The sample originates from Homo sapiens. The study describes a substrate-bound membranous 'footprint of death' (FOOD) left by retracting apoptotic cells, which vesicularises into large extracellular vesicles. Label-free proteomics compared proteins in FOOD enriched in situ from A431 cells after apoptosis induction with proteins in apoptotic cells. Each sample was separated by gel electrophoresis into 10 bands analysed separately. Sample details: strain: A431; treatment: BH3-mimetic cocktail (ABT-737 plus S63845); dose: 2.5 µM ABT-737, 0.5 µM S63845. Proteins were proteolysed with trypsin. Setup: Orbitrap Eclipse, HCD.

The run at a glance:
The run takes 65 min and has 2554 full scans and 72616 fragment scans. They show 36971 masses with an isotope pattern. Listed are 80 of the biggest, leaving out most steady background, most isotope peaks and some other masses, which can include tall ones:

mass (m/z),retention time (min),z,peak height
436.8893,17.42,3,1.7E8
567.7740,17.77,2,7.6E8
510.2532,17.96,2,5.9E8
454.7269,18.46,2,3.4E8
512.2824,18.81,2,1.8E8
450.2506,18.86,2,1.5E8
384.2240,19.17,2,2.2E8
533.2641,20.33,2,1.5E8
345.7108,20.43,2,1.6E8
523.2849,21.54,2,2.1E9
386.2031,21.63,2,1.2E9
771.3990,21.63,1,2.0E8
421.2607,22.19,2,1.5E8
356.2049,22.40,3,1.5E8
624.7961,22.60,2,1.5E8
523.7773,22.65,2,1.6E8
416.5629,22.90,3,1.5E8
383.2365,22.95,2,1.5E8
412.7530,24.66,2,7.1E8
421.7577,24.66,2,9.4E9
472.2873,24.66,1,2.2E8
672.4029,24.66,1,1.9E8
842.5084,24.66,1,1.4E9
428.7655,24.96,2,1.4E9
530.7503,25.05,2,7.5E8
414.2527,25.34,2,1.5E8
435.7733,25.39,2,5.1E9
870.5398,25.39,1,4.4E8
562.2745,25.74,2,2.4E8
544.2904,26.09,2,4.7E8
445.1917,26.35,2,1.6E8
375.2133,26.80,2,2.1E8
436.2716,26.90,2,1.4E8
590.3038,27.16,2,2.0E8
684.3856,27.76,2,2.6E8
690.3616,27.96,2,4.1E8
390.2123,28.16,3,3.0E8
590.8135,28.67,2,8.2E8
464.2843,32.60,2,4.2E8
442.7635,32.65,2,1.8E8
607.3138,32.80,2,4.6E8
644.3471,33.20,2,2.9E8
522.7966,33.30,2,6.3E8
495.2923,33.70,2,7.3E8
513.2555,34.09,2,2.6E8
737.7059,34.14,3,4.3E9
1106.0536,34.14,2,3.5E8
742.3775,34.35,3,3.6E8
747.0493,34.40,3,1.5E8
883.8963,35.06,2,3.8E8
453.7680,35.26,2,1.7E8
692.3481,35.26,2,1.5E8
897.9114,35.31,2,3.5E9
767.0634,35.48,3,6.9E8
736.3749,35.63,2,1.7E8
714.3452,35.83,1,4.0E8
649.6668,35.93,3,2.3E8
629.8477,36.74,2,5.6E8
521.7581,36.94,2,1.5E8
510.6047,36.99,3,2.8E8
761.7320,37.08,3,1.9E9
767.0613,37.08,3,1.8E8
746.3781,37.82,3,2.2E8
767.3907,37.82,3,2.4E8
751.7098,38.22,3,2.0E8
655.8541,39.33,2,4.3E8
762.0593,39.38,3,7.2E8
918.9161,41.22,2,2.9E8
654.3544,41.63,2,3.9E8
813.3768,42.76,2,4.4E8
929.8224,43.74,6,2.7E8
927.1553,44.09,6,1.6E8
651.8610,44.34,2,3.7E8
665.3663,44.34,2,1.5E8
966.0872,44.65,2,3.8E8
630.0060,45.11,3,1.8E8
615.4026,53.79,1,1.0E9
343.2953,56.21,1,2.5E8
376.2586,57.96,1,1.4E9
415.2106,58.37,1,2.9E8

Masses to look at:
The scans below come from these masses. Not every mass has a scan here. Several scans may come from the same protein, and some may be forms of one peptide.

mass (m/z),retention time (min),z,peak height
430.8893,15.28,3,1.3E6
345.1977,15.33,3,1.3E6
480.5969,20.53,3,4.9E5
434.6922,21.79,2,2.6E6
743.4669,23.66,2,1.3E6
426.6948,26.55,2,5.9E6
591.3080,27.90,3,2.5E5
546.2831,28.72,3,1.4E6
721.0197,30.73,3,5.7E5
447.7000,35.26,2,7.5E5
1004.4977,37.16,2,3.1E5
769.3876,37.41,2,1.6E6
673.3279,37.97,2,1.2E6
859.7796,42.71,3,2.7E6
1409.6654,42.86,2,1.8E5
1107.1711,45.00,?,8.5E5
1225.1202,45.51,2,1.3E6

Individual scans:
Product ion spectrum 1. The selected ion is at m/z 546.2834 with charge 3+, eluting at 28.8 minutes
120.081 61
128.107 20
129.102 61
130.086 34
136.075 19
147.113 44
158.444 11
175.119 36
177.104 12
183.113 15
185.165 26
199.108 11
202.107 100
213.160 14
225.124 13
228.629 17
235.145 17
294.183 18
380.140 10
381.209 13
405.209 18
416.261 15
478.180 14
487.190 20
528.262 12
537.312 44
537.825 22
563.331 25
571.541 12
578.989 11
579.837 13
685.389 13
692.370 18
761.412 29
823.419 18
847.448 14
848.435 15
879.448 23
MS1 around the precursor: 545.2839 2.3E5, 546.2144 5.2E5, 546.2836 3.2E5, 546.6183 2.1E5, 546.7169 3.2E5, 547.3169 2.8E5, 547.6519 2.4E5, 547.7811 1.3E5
Marked peaks:
- 175.119: y1
- 416.261: y3
- 563.331: y4
- 692.370: y5
- 823.419: y6
- 685.389: b6
- 120.081: Imm-F
Match: KLVSQEEMEFIQR
Match probability: 95%
Protein: Alpha-ketoglutarate dehydrogenase component 4 (KGD4, P82909)

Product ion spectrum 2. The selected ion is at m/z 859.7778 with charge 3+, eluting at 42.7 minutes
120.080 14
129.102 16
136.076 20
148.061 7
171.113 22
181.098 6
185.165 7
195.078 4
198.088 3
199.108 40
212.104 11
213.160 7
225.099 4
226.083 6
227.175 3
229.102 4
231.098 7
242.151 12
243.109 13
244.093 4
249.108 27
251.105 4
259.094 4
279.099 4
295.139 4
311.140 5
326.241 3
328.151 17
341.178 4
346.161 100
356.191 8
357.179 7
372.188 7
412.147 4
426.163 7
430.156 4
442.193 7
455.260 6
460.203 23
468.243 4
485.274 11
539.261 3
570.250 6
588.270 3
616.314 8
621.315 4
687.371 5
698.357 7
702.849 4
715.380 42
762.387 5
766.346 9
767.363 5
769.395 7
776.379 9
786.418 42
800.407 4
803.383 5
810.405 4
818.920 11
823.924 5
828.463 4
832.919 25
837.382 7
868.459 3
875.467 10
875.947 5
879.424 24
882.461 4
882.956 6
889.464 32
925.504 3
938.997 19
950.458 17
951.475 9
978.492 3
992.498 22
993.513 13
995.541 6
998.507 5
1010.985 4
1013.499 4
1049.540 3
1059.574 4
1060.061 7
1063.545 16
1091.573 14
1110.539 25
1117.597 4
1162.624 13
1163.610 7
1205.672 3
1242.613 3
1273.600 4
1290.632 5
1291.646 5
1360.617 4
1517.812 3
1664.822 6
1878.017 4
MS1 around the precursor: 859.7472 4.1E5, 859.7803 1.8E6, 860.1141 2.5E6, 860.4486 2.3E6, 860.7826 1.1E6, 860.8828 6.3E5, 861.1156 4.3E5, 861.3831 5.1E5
Marked peaks:
- 148.061: y1
- 249.108: y2
- 346.161: y3
- 460.203: y4
- 588.270: y5
- 800.407: y7
- 372.188: b3
- 485.274: b4
- 616.314: b5
- 715.380: b6
- 786.418: b7
- 998.507: b9
- 621.315: b11(2+)
- 702.849: b12(2+)
- 776.379: b13(2+)
- 1664.822: b14
- 832.919: b14(2+)
- 889.464: b15(2+)
- 938.997: b16(2+)
- 995.541: b17(2+)
- 1059.574: b18(2+)
- 231.098: y2-H2O
- 328.151: y3-H2O
- 442.193: y4-H2O
- 570.250: y5-H2O
- 468.243: b4-NH3
- 698.357: b6-NH3
- 769.395: b7-NH3
- 767.363: b13-H2O(2+)
- 823.924: b14-H2O(2+)
- 171.113: int VA
- 181.098: int PT-H2O
- 185.165: int IV-CO
- 199.108: int PT
- 212.104: int NP
- 213.160: int IV
- 226.083: int NE-H2O
- 227.175: int LI
- 242.151: int IQ
- 243.109: int QN
- 244.093: int NE
- 279.099: int DY
- 311.140: int YF
- 326.241: int LIV
- 356.191: int IQN
- 357.179: int NEI
- 426.163: int DYF
- 455.260: int VIQN
- 766.346: int PDKDYF
- 120.080: Imm-F
- 136.076: Imm-Y
Match: KNEIMVAPDKDYFLIVIQNPTE
Match probability: 99%
Protein: Dynein light chain roadblock-type 1 (DYNLRB1, Q9NP97)

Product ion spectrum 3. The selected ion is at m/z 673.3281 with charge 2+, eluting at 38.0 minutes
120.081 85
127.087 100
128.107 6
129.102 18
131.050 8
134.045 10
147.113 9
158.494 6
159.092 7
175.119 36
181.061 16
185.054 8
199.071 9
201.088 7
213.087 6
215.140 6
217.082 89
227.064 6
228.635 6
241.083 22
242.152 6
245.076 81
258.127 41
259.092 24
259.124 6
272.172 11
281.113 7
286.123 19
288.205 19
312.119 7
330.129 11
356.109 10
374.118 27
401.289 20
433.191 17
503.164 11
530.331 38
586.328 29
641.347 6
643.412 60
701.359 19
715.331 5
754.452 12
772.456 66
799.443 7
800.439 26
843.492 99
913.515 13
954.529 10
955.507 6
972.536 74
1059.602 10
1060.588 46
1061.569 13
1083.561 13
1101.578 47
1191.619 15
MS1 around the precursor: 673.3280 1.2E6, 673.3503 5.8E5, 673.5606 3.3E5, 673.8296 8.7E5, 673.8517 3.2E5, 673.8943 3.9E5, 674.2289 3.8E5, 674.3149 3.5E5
Marked peaks:
- 175.119: y1
- 288.205: y2
- 401.289: y3
- 530.331: y4
- 643.412: y5
- 772.456: y6
- 843.492: y7
- 972.536: y8
- 1101.578: y9
- 245.076: b2
- 374.118: b3
- 503.164: b4
- 754.452: y6-H2O
- 954.529: y8-H2O
- 955.507: y8-NH3
- 1083.561: y9-H2O
- 227.064: b2-H2O
- 356.109: b3-H2O
- 217.082: a2
- 201.088: int EA
- 241.083: int EE-H2O
- 259.092: int EE
- 312.119: int EEA-H2O
- 330.129: int EEA
Match: DEEEAELELLR
Match probability: 99%
Protein: DNA polymerase delta subunit 4 (POLD4, Q9HCU8)

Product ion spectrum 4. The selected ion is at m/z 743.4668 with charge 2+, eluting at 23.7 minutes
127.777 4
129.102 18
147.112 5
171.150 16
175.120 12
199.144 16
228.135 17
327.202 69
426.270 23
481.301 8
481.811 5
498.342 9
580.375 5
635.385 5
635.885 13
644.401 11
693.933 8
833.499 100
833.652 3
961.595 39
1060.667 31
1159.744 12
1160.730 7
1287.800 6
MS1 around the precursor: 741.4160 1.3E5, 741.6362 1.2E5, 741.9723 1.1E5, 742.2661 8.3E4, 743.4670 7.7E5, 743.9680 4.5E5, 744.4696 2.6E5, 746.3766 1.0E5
Marked peaks:
- 175.120: y1
- 498.342: y4
- 833.499: y7
- 961.595: y8
- 481.301: y8(2+)
- 1060.667: y9
- 1159.744: y10
- 580.375: y10(2+)
- 1287.800: y11
- 644.401: y11(2+)
- 693.933: y12(2+)
- 199.144: b2
- 327.202: b3
- 426.270: b4
- 635.385: y11-H2O(2+)
- 635.885: y11-NH3(2+)
- 171.150: a2
- 228.135: int VQ
Match: VVQVVKPHTPLIR
Match probability: 99%
Protein: Alpha-ketoglutarate dehydrogenase component 4 (KGD4, P82909)

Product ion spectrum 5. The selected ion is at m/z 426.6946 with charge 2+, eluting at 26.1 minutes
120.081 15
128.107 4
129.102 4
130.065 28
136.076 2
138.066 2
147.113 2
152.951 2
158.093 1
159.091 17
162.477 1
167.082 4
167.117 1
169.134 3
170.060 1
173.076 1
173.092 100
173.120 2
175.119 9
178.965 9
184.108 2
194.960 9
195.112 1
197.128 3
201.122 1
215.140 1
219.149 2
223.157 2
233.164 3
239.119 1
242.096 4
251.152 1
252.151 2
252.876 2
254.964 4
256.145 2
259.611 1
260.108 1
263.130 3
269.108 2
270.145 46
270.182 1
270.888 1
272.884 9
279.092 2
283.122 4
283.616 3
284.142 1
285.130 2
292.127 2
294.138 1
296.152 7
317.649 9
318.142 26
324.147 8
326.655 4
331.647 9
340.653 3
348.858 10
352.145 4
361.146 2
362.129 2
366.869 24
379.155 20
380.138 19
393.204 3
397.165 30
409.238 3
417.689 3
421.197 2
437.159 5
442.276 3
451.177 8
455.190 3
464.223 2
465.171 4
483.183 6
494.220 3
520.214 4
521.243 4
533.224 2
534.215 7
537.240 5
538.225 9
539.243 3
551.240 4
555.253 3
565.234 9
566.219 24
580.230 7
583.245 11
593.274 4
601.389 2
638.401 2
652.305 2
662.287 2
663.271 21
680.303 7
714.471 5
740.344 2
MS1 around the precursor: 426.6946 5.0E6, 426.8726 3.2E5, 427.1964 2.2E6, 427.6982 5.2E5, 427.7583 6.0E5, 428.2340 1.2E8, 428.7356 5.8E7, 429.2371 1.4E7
Marked peaks:
- 173.092: y2
- 270.145: y3
- 260.108: b2
- 397.165: b3
- 583.245: b4
- 292.127: b4(2+)
- 680.303: b5
- 340.653: b5(2+)
- 242.096: b2-H2O
- 379.155: b3-H2O
- 380.138: b3-NH3
- 565.234: b4-H2O
- 566.219: b4-NH3
- 283.122: b4-H2O(2+)
- 283.616: b4-NH3(2+)
- 662.287: b5-H2O
- 663.271: b5-NH3
- 331.647: b5-H2O(2+)
- 555.253: a4
- 652.305: a5
- 417.689: p-H2O(2+)
- 167.117: int PP-CO
- 195.112: int PP
- 256.145: int WP-CO
- 269.108: int MH
- 284.142: int WP
- 296.152: int HW-CO
- 324.147: int HW
- 421.197: int HWP
- 455.190: int MHW
- 159.091: Imm-W
Match: QMHWPPG
Match probability: 70%
Also possible: none of these (prob. 30%)
Protein: Adenosine 5'-monophosphoramidase HINT1 (HINT1, P49773), if the peptide is right

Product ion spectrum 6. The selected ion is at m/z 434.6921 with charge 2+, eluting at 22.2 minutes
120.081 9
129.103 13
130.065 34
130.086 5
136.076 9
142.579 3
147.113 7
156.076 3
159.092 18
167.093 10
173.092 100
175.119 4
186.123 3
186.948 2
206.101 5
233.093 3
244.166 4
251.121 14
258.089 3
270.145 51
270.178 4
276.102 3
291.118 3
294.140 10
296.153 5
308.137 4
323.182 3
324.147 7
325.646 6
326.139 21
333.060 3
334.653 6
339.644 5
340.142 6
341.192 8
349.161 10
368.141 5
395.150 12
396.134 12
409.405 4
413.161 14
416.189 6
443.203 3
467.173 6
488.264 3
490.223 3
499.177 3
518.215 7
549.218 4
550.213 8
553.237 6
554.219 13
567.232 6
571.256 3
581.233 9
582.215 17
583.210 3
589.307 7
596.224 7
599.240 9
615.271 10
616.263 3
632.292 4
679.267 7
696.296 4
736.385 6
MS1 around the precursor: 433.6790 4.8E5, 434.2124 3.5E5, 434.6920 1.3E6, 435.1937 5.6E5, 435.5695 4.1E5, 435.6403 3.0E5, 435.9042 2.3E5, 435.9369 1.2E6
Marked peaks:
- 173.092: y2
- 270.145: y3
- 276.102: b2
- 413.161: b3
- 599.240: b4
- 696.296: b5
- 258.089: b2-H2O
- 349.161: b3-CH4SO
- 395.150: b3-H2O
- 396.134: b3-NH3
- 581.233: b4-H2O
- 582.215: b4-NH3
- 291.118: b4-H2O(2+)
- 632.292: b5-CH4SO
- 679.267: b5-NH3
- 339.644: b5-H2O(2+)
- 296.153: int HW-CO
- 324.147: int HW
- 159.092: Imm-W
Match: QM[Oxidation]HWPPG
Match probability: 90%
Protein: Adenosine 5'-monophosphoramidase HINT1 (HINT1, P49773)

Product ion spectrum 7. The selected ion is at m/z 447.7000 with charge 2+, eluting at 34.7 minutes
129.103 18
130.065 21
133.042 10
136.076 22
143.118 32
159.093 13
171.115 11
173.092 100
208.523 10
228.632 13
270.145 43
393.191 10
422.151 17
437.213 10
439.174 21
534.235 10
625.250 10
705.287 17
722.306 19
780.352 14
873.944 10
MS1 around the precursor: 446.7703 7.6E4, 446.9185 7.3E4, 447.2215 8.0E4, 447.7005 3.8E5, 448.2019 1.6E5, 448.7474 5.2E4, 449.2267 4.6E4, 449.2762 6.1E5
Against scan 6, this peptide measures about 26.02 Da heavier. Shared peaks include scan 6's y2 and y3. Shifted by that mass: scan 6's b3 to 439.174, b4 to 625.250, b5 to 722.306.
Marked peaks:
- 173.092: y2
- 270.145: y3
- 439.174: b3
- 625.250: b4
- 722.306: b5
- 422.151: b3-NH3
- 705.287: b5-NH3
- 159.093: Imm-W
Match: [Delta:H(2)C(2)]-QM[Oxidation]HWPPG
Match probability: 85%
Also possible: none of these (prob. 15%)
Protein: Adenosine 5'-monophosphoramidase HINT1 (HINT1, P49773)

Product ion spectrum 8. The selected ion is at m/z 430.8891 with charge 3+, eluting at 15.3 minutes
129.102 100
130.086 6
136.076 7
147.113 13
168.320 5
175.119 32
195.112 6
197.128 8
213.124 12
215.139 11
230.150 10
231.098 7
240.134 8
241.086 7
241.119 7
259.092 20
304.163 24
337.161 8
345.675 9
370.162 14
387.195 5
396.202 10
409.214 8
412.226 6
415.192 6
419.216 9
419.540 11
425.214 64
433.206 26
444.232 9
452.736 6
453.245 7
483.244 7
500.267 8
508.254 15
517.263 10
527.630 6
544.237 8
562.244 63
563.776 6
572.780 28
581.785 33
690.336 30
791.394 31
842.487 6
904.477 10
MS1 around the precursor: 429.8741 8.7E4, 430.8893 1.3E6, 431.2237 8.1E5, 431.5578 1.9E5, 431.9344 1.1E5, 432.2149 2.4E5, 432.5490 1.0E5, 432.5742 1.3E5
Marked peaks:
- 175.119: y1
- 304.163: y2
- 433.206: y3
- 562.244: y4
- 690.336: y5
- 345.675: y5(2+)
- 791.394: y6
- 396.202: y6(2+)
- 904.477: y7
- 452.736: y7(2+)
- 517.263: y8(2+)
- 581.785: y9(2+)
- 500.267: b4
- 415.192: y3-H2O
- 544.237: y4-H2O
- 337.161: y5-NH3(2+)
- 387.195: y6-H2O(2+)
- 444.232: y7-NH3(2+)
- 508.254: y8-H2O(2+)
- 572.780: y9-H2O(2+)
- 240.134: b2-H2O
- 241.119: b2-NH3
- 370.162: b3-NH3
- 483.244: b4-NH3
- 230.150: a2
- 425.214: p-NH3(3+)
- 197.128: int IT-H2O
- 215.139: int IT
- 231.098: int EE-CO
- 259.092: int EE
Match: KEEITKEEER
Match probability: 99%
Protein: RNA-binding protein 26 (RBM26, Q5T8P6)

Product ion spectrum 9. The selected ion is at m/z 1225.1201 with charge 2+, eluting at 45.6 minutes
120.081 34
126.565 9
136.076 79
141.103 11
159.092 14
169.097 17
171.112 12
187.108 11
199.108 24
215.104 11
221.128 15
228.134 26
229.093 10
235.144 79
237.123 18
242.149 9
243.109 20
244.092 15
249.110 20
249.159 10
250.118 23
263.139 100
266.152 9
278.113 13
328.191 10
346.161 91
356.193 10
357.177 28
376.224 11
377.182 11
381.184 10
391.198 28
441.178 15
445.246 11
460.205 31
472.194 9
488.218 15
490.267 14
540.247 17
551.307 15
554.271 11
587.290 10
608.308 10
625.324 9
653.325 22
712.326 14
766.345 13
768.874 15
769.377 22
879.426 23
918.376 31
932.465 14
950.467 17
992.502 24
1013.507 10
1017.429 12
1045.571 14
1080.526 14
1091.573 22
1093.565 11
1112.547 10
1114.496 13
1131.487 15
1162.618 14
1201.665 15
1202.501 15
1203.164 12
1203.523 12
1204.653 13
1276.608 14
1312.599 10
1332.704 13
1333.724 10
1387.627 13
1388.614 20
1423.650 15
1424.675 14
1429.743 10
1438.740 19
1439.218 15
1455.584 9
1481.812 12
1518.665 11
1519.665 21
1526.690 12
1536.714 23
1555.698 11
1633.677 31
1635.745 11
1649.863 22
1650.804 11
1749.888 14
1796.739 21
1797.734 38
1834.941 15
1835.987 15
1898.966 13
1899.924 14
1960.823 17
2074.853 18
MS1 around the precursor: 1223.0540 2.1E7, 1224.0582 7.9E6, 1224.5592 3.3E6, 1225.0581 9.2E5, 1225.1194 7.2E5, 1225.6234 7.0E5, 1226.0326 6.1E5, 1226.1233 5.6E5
Compared with scan 2, the neutral mass is about 128.09 Da lighter. Recurring here: that scan's y2, y3 and y4. Moved by the same mass, divided by the ion's charge: scan 2's b5 to 488.218 (b4 here), b6 to 587.290 (b5 here), b13(2+) to 712.326 (b12(2+) here), b14 to 1536.714 (b13 here), b14(2+) to 768.874 (b13(2+) here).
Marked peaks:
- 249.110: y2
- 346.161: y3
- 460.205: y4
- 244.092: b2
- 357.177: b3
- 488.218: b4
- 587.290: b5
- 1276.608: b11
- 1423.650: b12
- 712.326: b12(2+)
- 1536.714: b13
- 768.874: b13(2+)
- 356.193: int IQN
- 766.345: int PDKDYF
- 120.081: Imm-F
- 136.076: Imm-Y
- 769.377: b13(2+)+i
Match: NEIMVAPDKDYFLIVIQNPTE
Match probability: 99%
Protein: Dynein light chain roadblock-type 1 (DYNLRB1, Q9NP97)

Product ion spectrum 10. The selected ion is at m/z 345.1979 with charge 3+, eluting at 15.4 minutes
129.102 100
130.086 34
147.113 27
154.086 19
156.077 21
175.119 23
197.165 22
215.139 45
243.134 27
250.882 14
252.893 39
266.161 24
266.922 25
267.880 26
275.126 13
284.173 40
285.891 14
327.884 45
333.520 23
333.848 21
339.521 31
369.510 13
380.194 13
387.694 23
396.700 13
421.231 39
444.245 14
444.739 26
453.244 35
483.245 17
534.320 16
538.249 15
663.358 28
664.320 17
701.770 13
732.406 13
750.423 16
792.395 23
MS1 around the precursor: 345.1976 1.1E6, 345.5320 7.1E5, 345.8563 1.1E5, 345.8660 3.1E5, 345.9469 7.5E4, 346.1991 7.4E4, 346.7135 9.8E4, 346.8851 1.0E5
Marked peaks:
- 147.113: y1
- 284.173: y2
- 421.231: y3
- 534.320: y4
- 663.358: y5
- 792.395: y6
- 396.700: y6(2+)
- 453.244: y7(2+)
- 750.423: b6
- 444.245: b7(2+)
- 129.102: y1-H2O
- 130.086: y1-NH3
- 266.161: y2-H2O
- 387.694: y6-H2O(2+)
- 444.739: y7-NH3(2+)
- 483.245: b4-NH3
- 732.406: b6-H2O
- 339.521: p-NH3(3+)
- 215.139: int LE-CO
- 243.134: int LE
- 275.126: int HH
- 380.194: int ELH
Match: KLEELHHK
Match probability: 99%
Protein: Serine/threonine-protein kinase N2 (PKN2, Q16513)

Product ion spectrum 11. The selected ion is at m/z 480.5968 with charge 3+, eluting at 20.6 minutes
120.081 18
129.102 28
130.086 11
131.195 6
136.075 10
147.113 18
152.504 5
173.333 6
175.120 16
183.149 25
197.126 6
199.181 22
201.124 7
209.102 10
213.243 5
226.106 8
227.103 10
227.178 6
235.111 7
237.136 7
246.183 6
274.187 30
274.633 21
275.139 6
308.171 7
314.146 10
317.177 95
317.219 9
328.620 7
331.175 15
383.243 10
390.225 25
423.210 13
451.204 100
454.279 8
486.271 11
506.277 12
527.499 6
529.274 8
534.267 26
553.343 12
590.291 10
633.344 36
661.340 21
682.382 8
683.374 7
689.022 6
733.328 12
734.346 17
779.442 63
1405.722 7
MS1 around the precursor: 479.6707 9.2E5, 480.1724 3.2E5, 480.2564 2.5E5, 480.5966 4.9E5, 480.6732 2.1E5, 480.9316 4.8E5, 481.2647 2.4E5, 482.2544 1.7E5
Marked peaks:
- 147.113: y1
- 246.183: y2
- 383.243: y3
- 454.279: y4
- 553.343: y5
- 682.382: y6
- 779.442: y7
- 390.225: y7(2+)
- 314.146: b2
- 451.204: b3
- 226.106: b3(2+)
- 274.633: b4(2+)
- 661.340: b5
- 331.175: b5(2+)
- 529.274: b9(2+)
- 129.102: y1-H2O
- 130.086: y1-NH3
- 423.210: a3
- 633.344: a5
- 209.102: int AH
- 227.103: int PE
- 237.136: int HV
- 308.171: int VAH
- 534.267: int PEVAH
Match: [Acetyl]-RDHPLPEVAHVK
Match probability: 80%
Also possible: none of these (prob. 20%)
Protein: Cytochrome c oxidase subunit 4 isoform 1, mitochondrial (COX4I1, P13073), if the peptide is right

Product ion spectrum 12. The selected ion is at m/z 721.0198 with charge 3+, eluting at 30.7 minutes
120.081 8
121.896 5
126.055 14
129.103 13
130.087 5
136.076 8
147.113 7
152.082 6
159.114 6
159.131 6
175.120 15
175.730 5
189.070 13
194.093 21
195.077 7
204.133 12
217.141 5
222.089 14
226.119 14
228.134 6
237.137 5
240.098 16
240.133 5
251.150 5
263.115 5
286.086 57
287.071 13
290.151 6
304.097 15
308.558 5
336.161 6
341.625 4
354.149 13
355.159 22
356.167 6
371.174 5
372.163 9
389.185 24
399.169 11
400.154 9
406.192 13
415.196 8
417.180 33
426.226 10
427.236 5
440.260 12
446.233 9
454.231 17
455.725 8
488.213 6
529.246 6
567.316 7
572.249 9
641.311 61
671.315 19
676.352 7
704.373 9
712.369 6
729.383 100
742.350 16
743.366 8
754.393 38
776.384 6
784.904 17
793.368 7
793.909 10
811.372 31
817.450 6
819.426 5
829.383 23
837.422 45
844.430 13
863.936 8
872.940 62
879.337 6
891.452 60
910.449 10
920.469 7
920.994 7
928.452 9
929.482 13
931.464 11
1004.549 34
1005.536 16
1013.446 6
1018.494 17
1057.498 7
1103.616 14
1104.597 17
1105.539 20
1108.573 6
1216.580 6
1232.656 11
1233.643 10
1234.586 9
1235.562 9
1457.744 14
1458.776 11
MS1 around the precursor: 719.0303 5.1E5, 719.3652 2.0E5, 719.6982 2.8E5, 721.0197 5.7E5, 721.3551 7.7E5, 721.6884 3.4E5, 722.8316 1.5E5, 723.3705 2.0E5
Marked peaks:
- 175.120: y1
- 426.226: y3
- 641.311: y6
- 754.393: y7
- 891.452: y8
- 446.233: y8(2+)
- 1004.549: y9
- 1103.616: y10
- 1232.656: y11
- 1457.744: y13
- 729.383: y13(2+)
- 793.909: y14(2+)
- 837.422: y15(2+)
- 872.940: y16(2+)
- 929.482: y17(2+)
- 304.097: b2
- 417.180: b3
- 488.213: b4
- 784.904: y14-H2O(2+)
- 863.936: y16-H2O(2+)
- 920.469: y17-H2O(2+)
- 240.098: b2-CH4SO
- 286.086: b2-H2O
- 287.071: b2-NH3
- 399.169: b3-H2O
- 400.154: b3-NH3
- 928.452: b17-NH3(2+)
- 389.185: a3
- 226.119: int PQ
- 228.134: int NL
- 251.150: int LH
- 355.159: int EPQ
- 454.231: int PQEV
- 567.316: int PQEVL
- 704.373: int PQEVLH
Match: [Acetyl]-M[Oxidation]NLASEPQEVLHIGSAHNR
Match probability: 60%
Also possible: none of these (prob. 40%)
Protein: PDZ and LIM domain protein 1 (PDLIM1, O00151), if the peptide is right

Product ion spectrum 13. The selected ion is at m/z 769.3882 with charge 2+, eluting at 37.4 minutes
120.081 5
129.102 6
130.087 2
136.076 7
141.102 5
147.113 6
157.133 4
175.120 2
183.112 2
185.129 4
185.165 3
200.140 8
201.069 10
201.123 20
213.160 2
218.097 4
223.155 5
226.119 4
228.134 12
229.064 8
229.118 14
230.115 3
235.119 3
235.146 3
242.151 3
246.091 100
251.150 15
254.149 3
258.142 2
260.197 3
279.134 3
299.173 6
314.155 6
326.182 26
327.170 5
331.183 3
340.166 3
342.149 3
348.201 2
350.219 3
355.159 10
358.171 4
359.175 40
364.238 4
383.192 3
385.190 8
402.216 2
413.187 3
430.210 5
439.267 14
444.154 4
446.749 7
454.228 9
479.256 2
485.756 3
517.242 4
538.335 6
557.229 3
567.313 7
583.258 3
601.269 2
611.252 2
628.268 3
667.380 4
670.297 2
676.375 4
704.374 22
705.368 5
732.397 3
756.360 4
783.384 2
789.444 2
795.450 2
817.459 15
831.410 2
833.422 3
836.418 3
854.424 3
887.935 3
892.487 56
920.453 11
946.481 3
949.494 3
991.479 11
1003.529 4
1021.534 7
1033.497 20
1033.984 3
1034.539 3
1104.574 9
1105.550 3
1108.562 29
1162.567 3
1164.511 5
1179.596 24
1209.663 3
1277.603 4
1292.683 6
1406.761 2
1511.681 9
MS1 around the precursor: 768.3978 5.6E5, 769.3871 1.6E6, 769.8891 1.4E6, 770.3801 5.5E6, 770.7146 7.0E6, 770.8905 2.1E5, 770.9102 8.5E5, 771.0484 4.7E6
Marked peaks:
- 326.182: y3
- 439.267: y4
- 538.335: y5
- 667.380: y6
- 892.487: y8
- 446.749: y8(2+)
- 1021.534: y9
- 1108.562: y10
- 1179.596: y11
- 1292.683: y12
- 246.091: b2
- 359.175: b3
- 430.210: b4
- 517.242: b5
- 1003.529: y9-H2O
- 1162.567: y11-NH3
- 229.064: b2-NH3
- 342.149: b3-NH3
- 413.187: b4-NH3
- 218.097: a2
- 331.183: a3
- 402.216: a4
- 157.133: int LA-CO
- 185.129: int LA
- 185.165: int VL-CO
- 200.140: int NL-CO
- 201.123: int EV-CO
- 213.160: int VL
- 223.155: int LH-CO
- 226.119: int PQ
- 228.134: int NL
- 229.118: int EV
- 251.150: int LH
- 299.173: int NLA
- 350.219: int VLH
- 355.159: int EPQ
- 454.228: int PQEV
- 567.313: int PQEVL
- 704.374: int PQEVLH
Match: MNLASEPQEVLHIG
Match probability: 99%
Protein: PDZ and LIM domain protein 1 (PDLIM1, O00151)

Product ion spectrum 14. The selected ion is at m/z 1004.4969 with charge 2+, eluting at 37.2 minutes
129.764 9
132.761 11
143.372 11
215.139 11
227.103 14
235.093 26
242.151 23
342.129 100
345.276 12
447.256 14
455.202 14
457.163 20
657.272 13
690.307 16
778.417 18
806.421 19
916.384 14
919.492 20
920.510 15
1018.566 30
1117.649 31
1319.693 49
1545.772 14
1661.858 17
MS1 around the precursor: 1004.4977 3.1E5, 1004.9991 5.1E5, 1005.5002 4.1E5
Marked peaks:
- 235.093: y2
- 242.151: b2
- 806.421: b7
- 919.492: b8
- 1018.566: b9
- 1117.649: b10
- 1319.693: b12
- 1545.772: b14
- 778.417: a7
- 215.139: int IT
- 227.103: int PE
- 342.129: int DPE
Match: LQELNAHIVVSDPEDITD
Match probability: 90%
Protein: Serine/threonine-protein kinase N2 (PKN2, Q16513)

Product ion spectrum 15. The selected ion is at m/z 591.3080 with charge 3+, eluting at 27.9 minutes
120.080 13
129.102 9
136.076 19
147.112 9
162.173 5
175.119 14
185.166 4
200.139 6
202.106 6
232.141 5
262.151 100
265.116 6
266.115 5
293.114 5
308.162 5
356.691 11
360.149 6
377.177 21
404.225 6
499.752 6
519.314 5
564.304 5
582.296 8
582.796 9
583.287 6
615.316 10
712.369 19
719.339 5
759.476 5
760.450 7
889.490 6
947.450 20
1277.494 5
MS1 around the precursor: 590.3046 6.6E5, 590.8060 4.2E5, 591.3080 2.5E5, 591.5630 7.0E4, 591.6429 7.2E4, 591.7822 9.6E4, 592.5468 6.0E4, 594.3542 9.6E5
Marked peaks:
- 175.119: y1
- 262.151: y2
- 615.316: y6
- 308.162: y6(2+)
- 712.369: y7
- 356.691: y7(2+)
- 719.339: b6
- 947.450: b8
- 404.225: y8-H2O(2+)
- 120.080: Imm-F
Match: RFETANLDIPPANASR
Match probability: 90%
Protein: RNA-binding protein 12 (RBM12, Q9NTZ6)

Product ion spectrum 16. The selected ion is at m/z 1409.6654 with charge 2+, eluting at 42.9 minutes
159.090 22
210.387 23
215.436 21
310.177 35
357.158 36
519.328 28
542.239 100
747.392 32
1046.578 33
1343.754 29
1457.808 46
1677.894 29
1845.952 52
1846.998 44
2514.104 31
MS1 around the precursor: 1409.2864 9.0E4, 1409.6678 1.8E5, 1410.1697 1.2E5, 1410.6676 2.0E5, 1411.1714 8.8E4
Marked peaks:
- 747.392: y7
- 1046.578: y10
- 1343.754: y13
- 1457.808: y14
- 1677.894: y16
- 1845.952: y18
Match: SC[Carbamidomethyl]FEYTANPAGYNPSISIVGTLEAEK
Match probability: 60%
Also possible: none of these (prob. 40%)
Protein: Integrin alpha-6 (ITGA6, P23229), if the peptide is right

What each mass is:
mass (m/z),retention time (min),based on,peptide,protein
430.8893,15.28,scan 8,KEEITKEEER,RBM26
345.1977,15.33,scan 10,KLEELHHK,PKN2
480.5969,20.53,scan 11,[Acetyl]-RDHPLPEVAHVK (uncertain),"COX4I1, if the peptide is right"
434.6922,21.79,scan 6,QM[Oxidation]HWPPG,HINT1
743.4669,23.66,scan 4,VVQVVKPHTPLIR,KGD4
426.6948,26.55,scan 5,QMHWPPG (uncertain),"HINT1, if the peptide is right"
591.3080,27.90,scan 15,RFETANLDIPPANASR,RBM12
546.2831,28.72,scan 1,KLVSQEEMEFIQR,KGD4
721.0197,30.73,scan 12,[Acetyl]-M[Oxidation]NLASEPQEVLHIGSAHNR (uncertain),"PDLIM1, if the peptide is right"
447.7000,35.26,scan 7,[Delta:H(2)C(2)]-QM[Oxidation]HWPPG,HINT1
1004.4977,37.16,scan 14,LQELNAHIVVSDPEDITD,PKN2
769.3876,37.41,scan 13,MNLASEPQEVLHIG,PDLIM1
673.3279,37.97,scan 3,DEEEAELELLR,POLD4
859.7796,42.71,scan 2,KNEIMVAPDKDYFLIVIQNPTE,DYNLRB1
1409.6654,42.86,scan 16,SC[Carbamidomethyl]FEYTANPAGYNPSISIVGTLEAEK (uncertain),"ITGA6, if the peptide is right"
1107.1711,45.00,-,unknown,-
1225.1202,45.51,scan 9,NEIMVAPDKDYFLIVIQNPTE,DYNLRB1

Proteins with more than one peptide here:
- Scans 1 and 4: 2 peptides of Alpha-ketoglutarate dehydrogenase component 4 (KGD4, P82909). These scans cover residues 12-24 and 87-99 of its 103 residues.
- Scans 2 and 9: 2 peptides of Dynein light chain roadblock-type 1 (DYNLRB1, Q9NP97). These scans cover residues 75-96 of its 96 residues.
- Scans 10 and 14: 2 peptides of Serine/threonine-protein kinase N2 (PKN2, Q16513). These scans cover residues 92-117 of its 984 residues.